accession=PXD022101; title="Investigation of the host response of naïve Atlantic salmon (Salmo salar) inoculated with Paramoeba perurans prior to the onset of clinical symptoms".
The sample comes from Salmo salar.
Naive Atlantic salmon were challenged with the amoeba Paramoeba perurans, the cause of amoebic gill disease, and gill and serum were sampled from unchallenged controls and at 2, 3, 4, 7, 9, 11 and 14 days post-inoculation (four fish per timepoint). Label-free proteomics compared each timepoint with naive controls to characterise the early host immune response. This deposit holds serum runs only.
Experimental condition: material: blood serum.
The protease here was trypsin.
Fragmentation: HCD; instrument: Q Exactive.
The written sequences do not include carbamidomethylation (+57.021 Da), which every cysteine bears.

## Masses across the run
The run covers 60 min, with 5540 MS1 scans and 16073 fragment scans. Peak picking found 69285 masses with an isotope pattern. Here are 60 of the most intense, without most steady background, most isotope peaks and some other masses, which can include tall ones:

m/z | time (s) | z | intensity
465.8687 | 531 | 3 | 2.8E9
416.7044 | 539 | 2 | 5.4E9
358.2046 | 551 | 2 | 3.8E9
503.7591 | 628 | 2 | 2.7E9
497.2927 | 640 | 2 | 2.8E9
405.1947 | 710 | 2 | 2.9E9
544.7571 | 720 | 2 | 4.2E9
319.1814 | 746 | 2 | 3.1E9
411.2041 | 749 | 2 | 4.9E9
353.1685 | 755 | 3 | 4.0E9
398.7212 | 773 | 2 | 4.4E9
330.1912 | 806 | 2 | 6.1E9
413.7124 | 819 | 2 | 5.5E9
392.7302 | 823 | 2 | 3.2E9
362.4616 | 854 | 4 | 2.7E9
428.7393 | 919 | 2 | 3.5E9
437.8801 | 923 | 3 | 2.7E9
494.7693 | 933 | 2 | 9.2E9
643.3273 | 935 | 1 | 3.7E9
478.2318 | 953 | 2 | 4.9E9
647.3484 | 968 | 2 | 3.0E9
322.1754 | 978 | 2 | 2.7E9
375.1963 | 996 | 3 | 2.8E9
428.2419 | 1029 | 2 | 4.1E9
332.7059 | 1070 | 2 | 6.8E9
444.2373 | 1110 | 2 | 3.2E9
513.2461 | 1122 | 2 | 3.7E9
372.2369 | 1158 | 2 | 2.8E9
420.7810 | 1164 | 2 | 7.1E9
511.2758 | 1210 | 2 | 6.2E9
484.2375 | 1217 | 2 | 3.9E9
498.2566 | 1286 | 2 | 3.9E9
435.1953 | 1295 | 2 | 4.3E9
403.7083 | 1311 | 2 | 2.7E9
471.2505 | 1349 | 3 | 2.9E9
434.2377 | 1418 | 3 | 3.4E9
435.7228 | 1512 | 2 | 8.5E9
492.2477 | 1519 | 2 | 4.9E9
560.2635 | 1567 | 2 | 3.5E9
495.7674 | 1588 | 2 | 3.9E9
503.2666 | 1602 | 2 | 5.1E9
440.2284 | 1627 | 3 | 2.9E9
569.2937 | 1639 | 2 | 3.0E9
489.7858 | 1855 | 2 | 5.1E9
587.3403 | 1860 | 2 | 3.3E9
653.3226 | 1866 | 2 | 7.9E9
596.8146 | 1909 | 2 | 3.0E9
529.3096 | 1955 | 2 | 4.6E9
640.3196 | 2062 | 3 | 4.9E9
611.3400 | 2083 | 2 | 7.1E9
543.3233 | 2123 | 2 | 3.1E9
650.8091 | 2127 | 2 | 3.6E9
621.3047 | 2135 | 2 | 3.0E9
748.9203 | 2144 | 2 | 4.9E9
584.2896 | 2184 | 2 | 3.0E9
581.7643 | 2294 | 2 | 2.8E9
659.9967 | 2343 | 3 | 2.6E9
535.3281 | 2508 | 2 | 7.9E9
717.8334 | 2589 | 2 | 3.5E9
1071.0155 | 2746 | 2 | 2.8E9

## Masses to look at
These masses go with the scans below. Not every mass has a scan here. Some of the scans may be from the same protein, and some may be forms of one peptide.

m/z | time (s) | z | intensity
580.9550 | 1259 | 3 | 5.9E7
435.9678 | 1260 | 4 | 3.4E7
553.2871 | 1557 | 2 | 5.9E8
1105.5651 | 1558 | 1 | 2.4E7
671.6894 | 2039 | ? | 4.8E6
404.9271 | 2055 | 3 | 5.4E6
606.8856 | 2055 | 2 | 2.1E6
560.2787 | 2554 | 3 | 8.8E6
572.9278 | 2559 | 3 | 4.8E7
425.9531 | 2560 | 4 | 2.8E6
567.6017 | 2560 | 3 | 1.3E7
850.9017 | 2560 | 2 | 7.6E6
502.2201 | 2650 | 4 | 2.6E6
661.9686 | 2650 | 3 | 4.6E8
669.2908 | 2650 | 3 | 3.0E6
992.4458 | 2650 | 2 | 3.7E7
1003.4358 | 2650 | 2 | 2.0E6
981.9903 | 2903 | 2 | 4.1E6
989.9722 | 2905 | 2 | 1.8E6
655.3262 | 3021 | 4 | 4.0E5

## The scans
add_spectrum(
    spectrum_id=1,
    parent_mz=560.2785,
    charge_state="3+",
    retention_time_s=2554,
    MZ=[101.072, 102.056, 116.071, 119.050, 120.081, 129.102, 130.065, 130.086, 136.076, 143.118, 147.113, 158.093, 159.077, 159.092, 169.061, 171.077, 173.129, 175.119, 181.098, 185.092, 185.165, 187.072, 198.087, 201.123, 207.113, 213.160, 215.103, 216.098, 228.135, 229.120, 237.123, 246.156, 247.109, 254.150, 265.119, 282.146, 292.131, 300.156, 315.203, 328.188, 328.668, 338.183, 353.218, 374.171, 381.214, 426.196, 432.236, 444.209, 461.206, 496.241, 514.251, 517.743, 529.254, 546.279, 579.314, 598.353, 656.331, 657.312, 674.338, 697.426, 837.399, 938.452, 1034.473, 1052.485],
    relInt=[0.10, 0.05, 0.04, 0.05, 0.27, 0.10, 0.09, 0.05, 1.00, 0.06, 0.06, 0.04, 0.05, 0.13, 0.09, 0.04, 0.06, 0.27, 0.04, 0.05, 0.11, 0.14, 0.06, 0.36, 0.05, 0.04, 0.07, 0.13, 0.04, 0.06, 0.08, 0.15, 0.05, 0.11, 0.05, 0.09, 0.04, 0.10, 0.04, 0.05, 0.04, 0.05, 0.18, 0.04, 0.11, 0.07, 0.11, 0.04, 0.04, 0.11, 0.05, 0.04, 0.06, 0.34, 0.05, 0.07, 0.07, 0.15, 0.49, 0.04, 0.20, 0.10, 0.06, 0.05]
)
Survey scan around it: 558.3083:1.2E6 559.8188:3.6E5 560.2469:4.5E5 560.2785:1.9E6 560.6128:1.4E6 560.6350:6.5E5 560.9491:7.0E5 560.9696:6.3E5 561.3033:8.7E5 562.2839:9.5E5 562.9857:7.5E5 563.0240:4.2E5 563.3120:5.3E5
Candidates:
1) EGLVDINTYQNWAR - 99%
Fragment ions:
101.072 imm Q
102.056 a1
136.076 imm Y
158.093 y1-NH3
159.077 a2
159.092 imm W
169.061 b2-H2O
175.119 y1
185.165 internal LV-CO
187.072 b2
198.087 internal NT-H2O
201.123 internal DI-CO
213.160 internal LV
215.103 internal VD
216.098 internal NT
228.135 internal IN
229.120 internal DI
237.123 internal TY-CO
246.156 y2
247.109 internal TY-H2O
265.119 internal TY
282.146 b3-H2O
292.131 internal YQ
300.156 b3
328.188 internal LVD
381.214 b4-H2O
432.236 y3
444.209 internal DINT
496.241 b5-H2O
514.251 b5
517.743 y8-H2O 2+
529.254 y4-NH3
546.279 y4
657.312 y5-NH3
674.338 y5
837.399 y6
938.452 y7
1034.473 y8-H2O
1052.485 y8

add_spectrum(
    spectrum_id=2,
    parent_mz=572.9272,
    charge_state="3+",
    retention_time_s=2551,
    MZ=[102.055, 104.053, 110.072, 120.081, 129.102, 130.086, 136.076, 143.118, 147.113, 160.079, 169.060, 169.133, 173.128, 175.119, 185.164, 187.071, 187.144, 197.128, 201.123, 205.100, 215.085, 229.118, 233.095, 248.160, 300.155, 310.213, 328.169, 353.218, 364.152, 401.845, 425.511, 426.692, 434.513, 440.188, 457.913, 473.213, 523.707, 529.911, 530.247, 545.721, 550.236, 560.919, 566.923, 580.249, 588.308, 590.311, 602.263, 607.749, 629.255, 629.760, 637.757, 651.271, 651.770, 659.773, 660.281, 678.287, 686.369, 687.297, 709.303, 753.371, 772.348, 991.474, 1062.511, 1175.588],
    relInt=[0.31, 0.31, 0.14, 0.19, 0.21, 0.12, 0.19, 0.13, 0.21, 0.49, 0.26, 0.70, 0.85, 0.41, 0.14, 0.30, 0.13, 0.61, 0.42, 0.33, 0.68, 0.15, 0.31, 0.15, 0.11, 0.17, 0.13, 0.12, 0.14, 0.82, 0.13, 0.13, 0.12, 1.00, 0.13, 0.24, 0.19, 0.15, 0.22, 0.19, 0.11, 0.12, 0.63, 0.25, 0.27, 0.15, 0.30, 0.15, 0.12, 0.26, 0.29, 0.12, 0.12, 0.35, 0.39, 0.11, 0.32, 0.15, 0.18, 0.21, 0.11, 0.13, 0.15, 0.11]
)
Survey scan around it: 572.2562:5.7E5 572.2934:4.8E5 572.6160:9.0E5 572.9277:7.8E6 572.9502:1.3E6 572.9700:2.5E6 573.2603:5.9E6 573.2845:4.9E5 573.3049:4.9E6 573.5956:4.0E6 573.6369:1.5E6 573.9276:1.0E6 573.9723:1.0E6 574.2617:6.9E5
Candidates: no confident match

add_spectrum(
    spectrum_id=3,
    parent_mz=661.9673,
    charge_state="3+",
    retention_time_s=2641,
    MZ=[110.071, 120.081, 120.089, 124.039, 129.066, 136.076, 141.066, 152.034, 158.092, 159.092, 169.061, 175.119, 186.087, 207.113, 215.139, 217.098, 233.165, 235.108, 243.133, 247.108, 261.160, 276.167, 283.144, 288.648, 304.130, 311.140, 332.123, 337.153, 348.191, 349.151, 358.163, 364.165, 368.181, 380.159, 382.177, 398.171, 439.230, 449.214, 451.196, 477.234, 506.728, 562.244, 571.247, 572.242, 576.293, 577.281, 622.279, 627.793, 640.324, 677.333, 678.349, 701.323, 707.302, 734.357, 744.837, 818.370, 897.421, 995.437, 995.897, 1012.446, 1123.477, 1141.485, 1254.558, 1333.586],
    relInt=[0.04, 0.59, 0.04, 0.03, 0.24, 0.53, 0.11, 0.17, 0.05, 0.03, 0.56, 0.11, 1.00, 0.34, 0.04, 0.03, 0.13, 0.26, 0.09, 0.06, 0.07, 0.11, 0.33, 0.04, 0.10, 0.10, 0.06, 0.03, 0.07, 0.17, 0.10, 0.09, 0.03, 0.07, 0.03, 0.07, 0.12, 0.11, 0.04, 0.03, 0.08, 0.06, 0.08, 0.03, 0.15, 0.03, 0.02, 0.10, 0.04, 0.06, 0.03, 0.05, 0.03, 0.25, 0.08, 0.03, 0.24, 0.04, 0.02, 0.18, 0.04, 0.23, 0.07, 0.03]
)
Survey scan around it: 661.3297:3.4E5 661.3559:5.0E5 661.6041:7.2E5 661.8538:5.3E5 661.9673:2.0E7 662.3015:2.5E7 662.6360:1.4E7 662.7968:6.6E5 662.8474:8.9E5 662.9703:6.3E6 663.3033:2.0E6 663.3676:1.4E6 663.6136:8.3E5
Candidates:
1) GQYFSFLEDYGTHYTR - 99%
Fragment ions:
110.071 imm H
120.081 imm F
136.076 imm Y
158.092 a2
169.061 b2-NH3
175.119 y1
186.087 b2
207.113 internal FS-CO
215.139 internal LE-CO
217.098 internal FS-H2O
233.165 internal FL-CO
235.108 internal FS
243.133 internal LE
261.160 internal FL
276.167 y2
283.144 internal YF-CO
288.648 y4 2+
311.140 internal YF
332.123 b3-NH3
348.191 internal SFL
349.151 b3
358.163 internal LED
364.165 internal FSF-H2O
380.159 internal YFS-H2O
382.177 internal FSF
398.171 internal YFS
439.230 y3
449.214 y7 2+
477.234 internal SFLE
506.728 y8 2+
562.244 y9-H2O 2+
571.247 y9 2+
576.293 y4
627.793 y10 2+
677.333 y5
701.323 y11 2+
734.357 y6
744.837 y12 2+
818.370 y13 2+
897.421 y7
1012.446 y8
1123.477 y9-H2O
1141.485 y9
1254.558 y10

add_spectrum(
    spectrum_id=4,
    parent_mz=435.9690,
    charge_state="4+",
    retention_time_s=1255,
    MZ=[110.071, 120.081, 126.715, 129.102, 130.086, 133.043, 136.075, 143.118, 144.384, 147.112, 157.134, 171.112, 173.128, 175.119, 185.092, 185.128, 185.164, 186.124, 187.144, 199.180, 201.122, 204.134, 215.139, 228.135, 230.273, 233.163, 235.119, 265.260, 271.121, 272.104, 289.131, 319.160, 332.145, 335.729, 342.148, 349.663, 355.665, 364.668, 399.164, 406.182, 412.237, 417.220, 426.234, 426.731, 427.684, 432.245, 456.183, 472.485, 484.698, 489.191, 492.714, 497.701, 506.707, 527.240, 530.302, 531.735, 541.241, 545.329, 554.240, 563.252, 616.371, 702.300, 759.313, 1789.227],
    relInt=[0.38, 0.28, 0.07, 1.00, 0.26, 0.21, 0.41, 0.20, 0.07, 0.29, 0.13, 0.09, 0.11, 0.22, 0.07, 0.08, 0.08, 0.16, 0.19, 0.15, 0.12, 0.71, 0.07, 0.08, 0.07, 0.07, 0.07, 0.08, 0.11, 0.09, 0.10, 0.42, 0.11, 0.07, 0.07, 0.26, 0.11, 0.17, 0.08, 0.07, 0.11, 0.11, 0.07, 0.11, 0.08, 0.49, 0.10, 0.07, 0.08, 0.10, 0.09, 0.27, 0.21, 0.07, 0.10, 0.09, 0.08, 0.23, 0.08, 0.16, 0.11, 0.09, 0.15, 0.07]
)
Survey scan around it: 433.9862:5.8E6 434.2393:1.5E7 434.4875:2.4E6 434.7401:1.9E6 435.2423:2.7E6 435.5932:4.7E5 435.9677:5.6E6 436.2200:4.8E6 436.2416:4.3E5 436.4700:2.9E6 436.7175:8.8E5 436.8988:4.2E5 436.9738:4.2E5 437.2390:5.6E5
Candidates:
1) CKPCHNGGTLALLDGK - 99%
Fragment ions:
110.071 imm H
129.102 y1-H2O
130.086 y1-NH3
133.043 a1
147.112 y1
157.134 internal LA-CO
185.128 internal LA
186.124 y2-H2O
187.144 internal TL-CO
204.134 y2
215.139 internal TL
271.121 b2-H2O
272.104 b2-NH3
289.131 b2
319.160 y3
399.164 b6 2+
432.245 y4
456.183 b8 2+
497.701 b9-H2O 2+
506.707 b9 2+
545.329 y5
554.240 b10-H2O 2+
563.252 b10 2+
616.371 y6

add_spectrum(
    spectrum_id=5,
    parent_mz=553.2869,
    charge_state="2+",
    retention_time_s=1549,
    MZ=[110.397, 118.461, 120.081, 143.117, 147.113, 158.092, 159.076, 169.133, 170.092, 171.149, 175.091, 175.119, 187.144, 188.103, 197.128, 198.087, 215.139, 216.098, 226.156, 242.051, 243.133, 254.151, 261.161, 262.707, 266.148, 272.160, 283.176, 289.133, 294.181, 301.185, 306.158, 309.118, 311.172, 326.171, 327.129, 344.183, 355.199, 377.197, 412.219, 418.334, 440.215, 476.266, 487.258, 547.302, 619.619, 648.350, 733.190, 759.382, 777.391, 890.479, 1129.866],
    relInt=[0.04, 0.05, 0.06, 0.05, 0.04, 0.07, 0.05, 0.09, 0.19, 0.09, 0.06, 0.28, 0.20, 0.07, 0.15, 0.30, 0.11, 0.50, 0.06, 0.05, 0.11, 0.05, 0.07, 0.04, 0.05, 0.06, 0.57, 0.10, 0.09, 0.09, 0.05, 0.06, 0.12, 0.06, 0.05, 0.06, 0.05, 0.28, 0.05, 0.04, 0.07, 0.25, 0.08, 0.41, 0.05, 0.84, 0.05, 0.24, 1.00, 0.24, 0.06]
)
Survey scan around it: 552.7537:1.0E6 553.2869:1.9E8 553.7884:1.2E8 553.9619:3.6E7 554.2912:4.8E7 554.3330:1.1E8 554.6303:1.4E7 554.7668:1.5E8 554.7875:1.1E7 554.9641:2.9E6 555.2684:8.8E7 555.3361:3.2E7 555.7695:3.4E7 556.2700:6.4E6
Candidates:
1) GGTLETAVAMR - 99%
Fragment ions:
158.092 y1-NH3
159.076 internal GT
175.119 y1
187.144 internal TL-CO
188.103 a3
197.128 internal TL-H2O
198.087 b3-H2O
215.139 internal TL
216.098 b3
243.133 internal LE
254.151 internal GTL-H2O
272.160 internal GTL
289.133 y2-NH3
306.158 y2
311.172 b4-H2O
326.171 internal TLE-H2O
344.183 internal TLE
377.197 y3
440.215 b5-H2O
476.266 y4
487.258 y9-H2O 2+
547.302 y5
648.350 y6
759.382 y7-H2O
777.391 y7
890.479 y8

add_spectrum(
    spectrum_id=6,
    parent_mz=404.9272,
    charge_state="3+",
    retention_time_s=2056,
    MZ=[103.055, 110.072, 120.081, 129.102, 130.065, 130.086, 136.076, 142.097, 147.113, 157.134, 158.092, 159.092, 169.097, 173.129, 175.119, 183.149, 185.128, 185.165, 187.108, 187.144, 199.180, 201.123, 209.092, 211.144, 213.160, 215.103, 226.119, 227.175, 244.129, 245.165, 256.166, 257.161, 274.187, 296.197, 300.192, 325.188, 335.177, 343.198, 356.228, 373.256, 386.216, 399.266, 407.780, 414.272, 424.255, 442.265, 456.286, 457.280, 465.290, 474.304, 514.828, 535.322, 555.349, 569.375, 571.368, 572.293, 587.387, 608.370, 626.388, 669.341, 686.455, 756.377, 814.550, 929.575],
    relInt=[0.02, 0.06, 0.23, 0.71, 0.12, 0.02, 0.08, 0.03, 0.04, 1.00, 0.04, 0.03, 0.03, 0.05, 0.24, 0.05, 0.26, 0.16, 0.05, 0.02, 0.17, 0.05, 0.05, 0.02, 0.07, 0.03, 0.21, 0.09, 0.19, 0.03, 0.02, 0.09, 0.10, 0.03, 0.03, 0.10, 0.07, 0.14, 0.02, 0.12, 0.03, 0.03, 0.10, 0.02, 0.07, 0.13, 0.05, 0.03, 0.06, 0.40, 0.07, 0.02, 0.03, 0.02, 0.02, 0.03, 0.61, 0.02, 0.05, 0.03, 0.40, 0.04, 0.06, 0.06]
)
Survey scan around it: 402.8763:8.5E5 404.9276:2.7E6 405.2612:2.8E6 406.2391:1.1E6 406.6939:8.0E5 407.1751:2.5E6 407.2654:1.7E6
Candidates:
1) ALVDKVITVVR - 99%
Fragment ions:
157.134 a2
158.092 y1-NH3
173.129 internal TV-CO
175.119 y1
185.128 b2
185.165 internal LV-CO
187.108 internal VD-CO
201.123 internal TV
213.160 internal LV
215.103 internal VD
244.129 internal DK
257.161 y2-NH3
274.187 y2
300.192 internal TVV
343.198 internal VDK
356.228 y3-NH3
373.256 y3
399.266 y7-NH3 2+
407.780 y7 2+
442.265 internal VDKV
457.280 y4-NH3
465.290 y8 2+
474.304 y4
514.828 y9 2+
569.375 y5-H2O
571.368 y10 2+
587.387 y5
608.370 b6-H2O
626.388 b6
686.455 y6
814.550 y7
929.575 y8

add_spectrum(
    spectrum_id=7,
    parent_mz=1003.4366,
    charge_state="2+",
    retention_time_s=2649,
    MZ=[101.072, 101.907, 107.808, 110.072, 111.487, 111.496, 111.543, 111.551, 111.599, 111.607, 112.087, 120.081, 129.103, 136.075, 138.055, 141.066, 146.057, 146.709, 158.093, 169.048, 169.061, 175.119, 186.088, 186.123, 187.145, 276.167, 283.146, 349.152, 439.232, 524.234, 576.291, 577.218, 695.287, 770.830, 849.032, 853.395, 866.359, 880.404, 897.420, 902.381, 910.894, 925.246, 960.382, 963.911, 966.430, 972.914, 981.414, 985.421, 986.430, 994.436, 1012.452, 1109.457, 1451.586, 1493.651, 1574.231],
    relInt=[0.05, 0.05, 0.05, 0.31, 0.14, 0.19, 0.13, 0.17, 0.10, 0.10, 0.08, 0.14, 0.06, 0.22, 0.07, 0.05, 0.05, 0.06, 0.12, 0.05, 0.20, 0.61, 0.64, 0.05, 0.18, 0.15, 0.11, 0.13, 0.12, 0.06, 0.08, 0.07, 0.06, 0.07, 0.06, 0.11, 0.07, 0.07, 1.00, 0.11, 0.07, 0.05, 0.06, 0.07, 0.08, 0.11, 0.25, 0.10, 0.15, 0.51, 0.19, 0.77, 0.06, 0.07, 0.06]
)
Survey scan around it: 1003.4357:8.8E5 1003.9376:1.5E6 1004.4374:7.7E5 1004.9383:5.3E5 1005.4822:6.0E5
Relative to scan 3, this peptide measures about 21.98 Da heavier. Shared peaks include that scan's b2, b3, y1, y2, y3, y4, y7 and y8.
Candidates:
1) GQYFSFLEDYGTHYTR + a sodium ion in place of a proton (+21.982 Da) (site open) - 90%
Fragment ions:
101.072 imm Q
110.072 imm H
112.087 imm R-NH3
120.081 imm F
136.075 imm Y
158.093 a2
169.061 b2-NH3
175.119 y1
186.088 b2
276.167 y2
349.152 b3
439.232 y3
576.291 y4
880.404 y7-NH3
897.420 y7
902.381 y14-NH3 2+
910.894 y14 2+
966.430 y15-NH3 2+
994.436 b8
1012.452 y8
1109.457 b9
1493.651 y12-NH3

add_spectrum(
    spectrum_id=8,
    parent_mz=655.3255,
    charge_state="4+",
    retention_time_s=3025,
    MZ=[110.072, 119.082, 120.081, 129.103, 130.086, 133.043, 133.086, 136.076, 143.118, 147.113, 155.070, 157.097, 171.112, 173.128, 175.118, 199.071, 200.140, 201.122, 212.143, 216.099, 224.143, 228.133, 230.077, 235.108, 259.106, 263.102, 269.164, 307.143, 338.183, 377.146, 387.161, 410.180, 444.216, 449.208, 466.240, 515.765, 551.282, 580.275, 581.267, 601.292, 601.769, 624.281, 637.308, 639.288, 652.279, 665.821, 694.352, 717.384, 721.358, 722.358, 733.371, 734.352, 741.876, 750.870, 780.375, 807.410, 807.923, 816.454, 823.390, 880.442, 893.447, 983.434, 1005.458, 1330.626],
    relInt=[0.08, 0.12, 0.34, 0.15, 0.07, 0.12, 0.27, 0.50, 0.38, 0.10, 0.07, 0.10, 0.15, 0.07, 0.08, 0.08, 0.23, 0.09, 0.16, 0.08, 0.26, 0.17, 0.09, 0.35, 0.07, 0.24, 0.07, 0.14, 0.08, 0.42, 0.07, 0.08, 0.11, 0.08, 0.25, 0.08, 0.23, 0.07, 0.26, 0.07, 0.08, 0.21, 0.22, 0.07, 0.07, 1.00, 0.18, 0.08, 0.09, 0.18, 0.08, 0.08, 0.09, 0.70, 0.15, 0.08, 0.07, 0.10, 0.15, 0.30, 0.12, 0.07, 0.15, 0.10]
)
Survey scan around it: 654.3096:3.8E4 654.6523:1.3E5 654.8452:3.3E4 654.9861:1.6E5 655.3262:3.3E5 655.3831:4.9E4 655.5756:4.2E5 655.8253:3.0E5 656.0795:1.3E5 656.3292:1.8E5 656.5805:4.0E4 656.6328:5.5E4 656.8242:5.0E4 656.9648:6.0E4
Candidates:
1) VGISGNFDTNIGIGGDAHIRPGYCK - 99%
Fragment ions:
110.072 imm H
120.081 imm F
129.103 a2
130.086 y1-NH3
133.043 imm C(cam)
136.076 imm Y
143.118 internal GI-CO
147.113 y1
157.097 b2
171.112 internal GI
173.128 internal IS-CO
200.140 internal NI-CO
201.122 internal IS
216.099 internal TN
228.133 internal NI
230.077 internal GGD
235.108 internal FD-CO
263.102 internal FD
307.143 y2
377.146 internal NFD
444.216 y12 3+
515.765 y8 2+
551.282 y9 2+
624.281 y5
637.308 y11 2+
665.821 y12 2+
722.358 y13 2+
741.876 y14-H2O 2+
750.870 y14 2+
780.375 y6
807.410 y15 2+
1005.458 b10
1330.626 y12

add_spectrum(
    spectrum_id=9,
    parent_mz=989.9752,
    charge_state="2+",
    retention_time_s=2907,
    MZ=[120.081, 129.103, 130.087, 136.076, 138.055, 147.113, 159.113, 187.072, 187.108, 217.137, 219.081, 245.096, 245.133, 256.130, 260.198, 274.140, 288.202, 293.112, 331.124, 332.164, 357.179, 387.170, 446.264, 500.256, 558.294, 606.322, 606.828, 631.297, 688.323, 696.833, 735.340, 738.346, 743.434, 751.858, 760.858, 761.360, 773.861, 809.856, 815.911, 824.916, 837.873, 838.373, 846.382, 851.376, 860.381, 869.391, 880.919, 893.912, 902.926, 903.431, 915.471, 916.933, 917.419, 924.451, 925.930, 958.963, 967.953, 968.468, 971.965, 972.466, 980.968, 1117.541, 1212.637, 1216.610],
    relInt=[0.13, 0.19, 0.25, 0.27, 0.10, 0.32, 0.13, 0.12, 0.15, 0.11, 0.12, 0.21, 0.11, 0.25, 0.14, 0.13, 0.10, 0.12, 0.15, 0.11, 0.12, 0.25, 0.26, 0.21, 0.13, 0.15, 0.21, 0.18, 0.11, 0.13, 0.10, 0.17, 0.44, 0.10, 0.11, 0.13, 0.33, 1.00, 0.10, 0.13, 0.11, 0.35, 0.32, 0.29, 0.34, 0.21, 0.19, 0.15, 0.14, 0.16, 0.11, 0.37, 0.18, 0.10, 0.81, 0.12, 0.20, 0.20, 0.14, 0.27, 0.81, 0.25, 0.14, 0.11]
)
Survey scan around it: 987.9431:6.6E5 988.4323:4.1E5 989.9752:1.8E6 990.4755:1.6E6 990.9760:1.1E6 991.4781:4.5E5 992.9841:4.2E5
Candidates:
1) SGGEYQLIYVLNQDTIK plus a calcium ion in place of two protons (+37.947 Da), site not determined - 40%
Fragment ions:
129.103 y1-H2O
130.087 y1-NH3
136.076 imm Y
147.113 y1
260.198 y2
331.124 b4
735.340 b7
815.911 y13-H2O 2+
824.916 y13 2+
869.391 y7
880.919 y14-NH3 2+
968.468 y8
980.968 prec-H2O 2+

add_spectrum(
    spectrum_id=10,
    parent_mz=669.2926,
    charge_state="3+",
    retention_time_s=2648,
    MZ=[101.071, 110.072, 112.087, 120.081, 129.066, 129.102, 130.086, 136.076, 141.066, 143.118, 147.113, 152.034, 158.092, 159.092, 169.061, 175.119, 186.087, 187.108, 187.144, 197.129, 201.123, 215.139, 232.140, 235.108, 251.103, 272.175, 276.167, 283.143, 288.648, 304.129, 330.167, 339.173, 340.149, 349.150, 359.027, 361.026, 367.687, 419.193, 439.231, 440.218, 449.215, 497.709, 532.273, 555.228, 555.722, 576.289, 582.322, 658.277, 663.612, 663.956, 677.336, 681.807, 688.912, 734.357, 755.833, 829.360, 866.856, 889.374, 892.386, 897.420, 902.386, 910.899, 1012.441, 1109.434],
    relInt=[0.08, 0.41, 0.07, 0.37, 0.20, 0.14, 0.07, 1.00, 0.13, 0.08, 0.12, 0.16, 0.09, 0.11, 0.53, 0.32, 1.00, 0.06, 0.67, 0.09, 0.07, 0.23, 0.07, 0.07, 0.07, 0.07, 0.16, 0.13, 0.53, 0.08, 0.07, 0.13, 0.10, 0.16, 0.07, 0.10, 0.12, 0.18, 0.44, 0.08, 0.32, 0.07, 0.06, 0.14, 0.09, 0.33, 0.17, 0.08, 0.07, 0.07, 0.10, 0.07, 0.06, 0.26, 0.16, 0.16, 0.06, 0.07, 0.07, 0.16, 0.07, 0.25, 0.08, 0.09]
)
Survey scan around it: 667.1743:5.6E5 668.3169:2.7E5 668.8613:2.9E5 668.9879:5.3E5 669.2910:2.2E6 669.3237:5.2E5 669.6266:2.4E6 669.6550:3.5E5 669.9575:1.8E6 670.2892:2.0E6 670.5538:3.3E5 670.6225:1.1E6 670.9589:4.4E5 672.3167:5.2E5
The same neutral mass as scan 7, in a different charge state and at about the same time. The peaks in common include that scan's b3, y1, y2, y3, y4, y7, y8 and y14 2+.
Candidates:
1) GQYFSFLEDYGTHYTR with a sodium ion in place of a proton (+21.982 Da); the site is not settled - 90%
Fragment ions:
101.071 imm Q
110.072 imm H
112.087 imm R-NH3
120.081 imm F
136.076 imm Y
158.092 a2
169.061 b2-NH3
175.119 y1
186.087 b2
235.108 internal FS
276.167 y2
288.648 y4 2+
330.167 y5-H2O 2+
339.173 y5 2+
349.150 b3
367.687 y6 2+
439.231 y3
449.215 y7 2+
576.289 y4
677.336 y5
734.357 y6
755.833 y12 2+
829.360 y13 2+
897.420 y7
902.386 y14-NH3 2+
910.899 y14 2+
1012.441 y8

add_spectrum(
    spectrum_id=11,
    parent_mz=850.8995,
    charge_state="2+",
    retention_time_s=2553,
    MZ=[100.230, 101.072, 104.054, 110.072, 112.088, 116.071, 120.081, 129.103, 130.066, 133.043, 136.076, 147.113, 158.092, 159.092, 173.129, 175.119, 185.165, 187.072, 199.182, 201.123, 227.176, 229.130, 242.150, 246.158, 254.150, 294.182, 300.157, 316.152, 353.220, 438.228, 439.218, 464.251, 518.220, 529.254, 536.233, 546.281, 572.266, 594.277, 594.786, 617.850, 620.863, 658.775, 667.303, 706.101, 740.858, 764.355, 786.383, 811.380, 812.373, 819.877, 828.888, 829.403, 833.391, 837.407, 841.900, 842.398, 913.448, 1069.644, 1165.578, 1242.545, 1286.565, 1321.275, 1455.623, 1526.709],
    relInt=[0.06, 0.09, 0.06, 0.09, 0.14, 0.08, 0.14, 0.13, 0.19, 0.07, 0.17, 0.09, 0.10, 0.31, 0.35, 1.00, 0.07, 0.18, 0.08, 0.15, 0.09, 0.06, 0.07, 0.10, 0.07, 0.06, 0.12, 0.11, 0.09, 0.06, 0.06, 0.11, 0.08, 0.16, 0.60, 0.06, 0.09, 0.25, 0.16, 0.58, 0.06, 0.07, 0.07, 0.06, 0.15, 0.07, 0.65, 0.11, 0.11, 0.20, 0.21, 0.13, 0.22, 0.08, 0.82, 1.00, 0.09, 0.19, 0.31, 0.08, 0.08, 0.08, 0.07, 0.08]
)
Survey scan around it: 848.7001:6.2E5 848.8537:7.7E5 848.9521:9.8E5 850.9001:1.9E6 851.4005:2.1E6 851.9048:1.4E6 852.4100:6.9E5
Against scan 1, the neutral mass is about 21.97 Da heavier. The peaks in common include scan 1's b2, b3, y1, y2, y4 and y6. Moved by the same mass: that scan's b5 to 536.233.
Candidates:
1) EGLVDINTYQNWAR with a sodium ion in place of a proton (+21.982 Da); the site is not settled - 90%
Fragment ions:
101.072 imm Q
112.088 imm R-NH3
136.076 imm Y
158.092 y1-NH3
159.092 imm W
175.119 y1
187.072 b2
229.130 y2-NH3
246.158 y2
300.157 b3
518.220 b5-H2O
529.254 y4-NH3
536.233 b5
546.281 y4
786.383 y13 2+
837.407 y6
841.900 prec-H2O 2+
842.398 prec-NH3 2+
1165.578 y9
1526.709 b13

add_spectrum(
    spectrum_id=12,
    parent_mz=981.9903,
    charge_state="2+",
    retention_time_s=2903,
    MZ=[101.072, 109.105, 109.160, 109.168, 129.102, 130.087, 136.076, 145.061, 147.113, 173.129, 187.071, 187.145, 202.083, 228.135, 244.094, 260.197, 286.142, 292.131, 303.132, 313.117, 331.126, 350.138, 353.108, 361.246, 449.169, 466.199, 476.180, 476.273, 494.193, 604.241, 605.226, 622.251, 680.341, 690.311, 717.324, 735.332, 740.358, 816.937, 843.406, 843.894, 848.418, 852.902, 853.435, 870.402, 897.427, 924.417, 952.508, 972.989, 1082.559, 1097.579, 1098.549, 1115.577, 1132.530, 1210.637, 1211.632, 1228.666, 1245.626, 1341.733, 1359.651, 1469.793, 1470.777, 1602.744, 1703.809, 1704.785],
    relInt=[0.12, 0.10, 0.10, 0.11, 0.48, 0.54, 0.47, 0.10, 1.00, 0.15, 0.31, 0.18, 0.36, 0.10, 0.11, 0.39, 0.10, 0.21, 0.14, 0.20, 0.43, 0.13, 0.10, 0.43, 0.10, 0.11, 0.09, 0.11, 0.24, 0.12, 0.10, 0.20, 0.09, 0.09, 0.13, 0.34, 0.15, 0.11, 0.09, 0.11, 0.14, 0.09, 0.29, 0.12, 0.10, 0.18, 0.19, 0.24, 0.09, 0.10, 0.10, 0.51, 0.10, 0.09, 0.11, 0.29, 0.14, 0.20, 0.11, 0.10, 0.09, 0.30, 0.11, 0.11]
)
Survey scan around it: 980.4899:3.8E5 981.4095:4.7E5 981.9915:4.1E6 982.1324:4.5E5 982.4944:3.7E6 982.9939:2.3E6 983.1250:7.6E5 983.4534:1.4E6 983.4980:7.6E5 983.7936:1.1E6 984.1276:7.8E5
Candidates: no peptide assigned

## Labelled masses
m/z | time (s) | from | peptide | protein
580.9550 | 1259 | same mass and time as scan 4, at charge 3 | CKPCHNGGTLALLDGK | Complement component C9 (A0A1S3LT49)
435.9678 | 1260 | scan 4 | CKPCHNGGTLALLDGK | Complement component C9 (A0A1S3LT49)
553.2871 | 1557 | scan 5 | GGTLETAVAMR | Complement component C9 (A0A1S3LT49)
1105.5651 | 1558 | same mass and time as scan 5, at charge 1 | GGTLETAVAMR | Complement component C9 (A0A1S3LT49)
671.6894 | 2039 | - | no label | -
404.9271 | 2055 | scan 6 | ALVDKVITVVR | Complement component C9 (A0A1S3LT49)
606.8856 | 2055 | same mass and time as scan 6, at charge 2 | ALVDKVITVVR | Complement component C9 (A0A1S3LT49)
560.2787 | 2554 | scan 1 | EGLVDINTYQNWAR | Complement component C9 (A0A1S3LT49)
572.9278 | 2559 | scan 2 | no label | -
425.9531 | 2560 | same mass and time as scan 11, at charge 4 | EGLVDINTYQNWAR and a sodium ion in place of a proton (+21.982 Da), position not fixed by the fragments | Complement component C9 (A0A1S3LT49)
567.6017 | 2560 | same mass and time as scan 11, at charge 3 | EGLVDINTYQNWAR, carrying a sodium ion in place of a proton (+21.982 Da) at an undetermined site | Complement component C9 (A0A1S3LT49)
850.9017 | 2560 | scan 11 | EGLVDINTYQNWAR and a sodium ion in place of a proton (+21.982 Da), position not fixed by the fragments | Complement component C9 (A0A1S3LT49)
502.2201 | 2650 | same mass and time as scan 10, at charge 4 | GQYFSFLEDYGTHYTR and a sodium ion in place of a proton (+21.982 Da), position not fixed by the fragments | Complement component C9 (A0A1S3LT49)
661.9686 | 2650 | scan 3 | GQYFSFLEDYGTHYTR | Complement component C9 (A0A1S3LT49)
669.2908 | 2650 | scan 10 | GQYFSFLEDYGTHYTR with a sodium ion in place of a proton (+21.982 Da); the site is not settled | Complement component C9 (A0A1S3LT49)
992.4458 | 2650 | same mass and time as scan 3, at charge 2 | GQYFSFLEDYGTHYTR | Complement component C9 (A0A1S3LT49)
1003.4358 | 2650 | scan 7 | GQYFSFLEDYGTHYTR + a sodium ion in place of a proton (+21.982 Da) (site open) | Complement component C9 (A0A1S3LT49)
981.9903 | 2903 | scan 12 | no label | -
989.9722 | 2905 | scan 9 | SGGEYQLIYVLNQDTIK + a calcium ion in place of two protons (+37.947 Da) (site open) (only a guess) | Complement component C9 (A0A1S3LT49), if the peptide is right
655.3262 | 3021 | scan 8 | VGISGNFDTNIGIGGDAHIRPGYCK | Complement component C9 (A0A1S3LT49)

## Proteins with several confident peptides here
- Scans 1, 3, 4, 5, 6, 7, 8, 10 and 11: 6 peptides of Complement component C9 (c9, A0A1S3LT49). These scans cover residues 331-346, 381-405, 419-440, 446-459 and 509-524 of its 602 residues. Scan 9 may belong here too.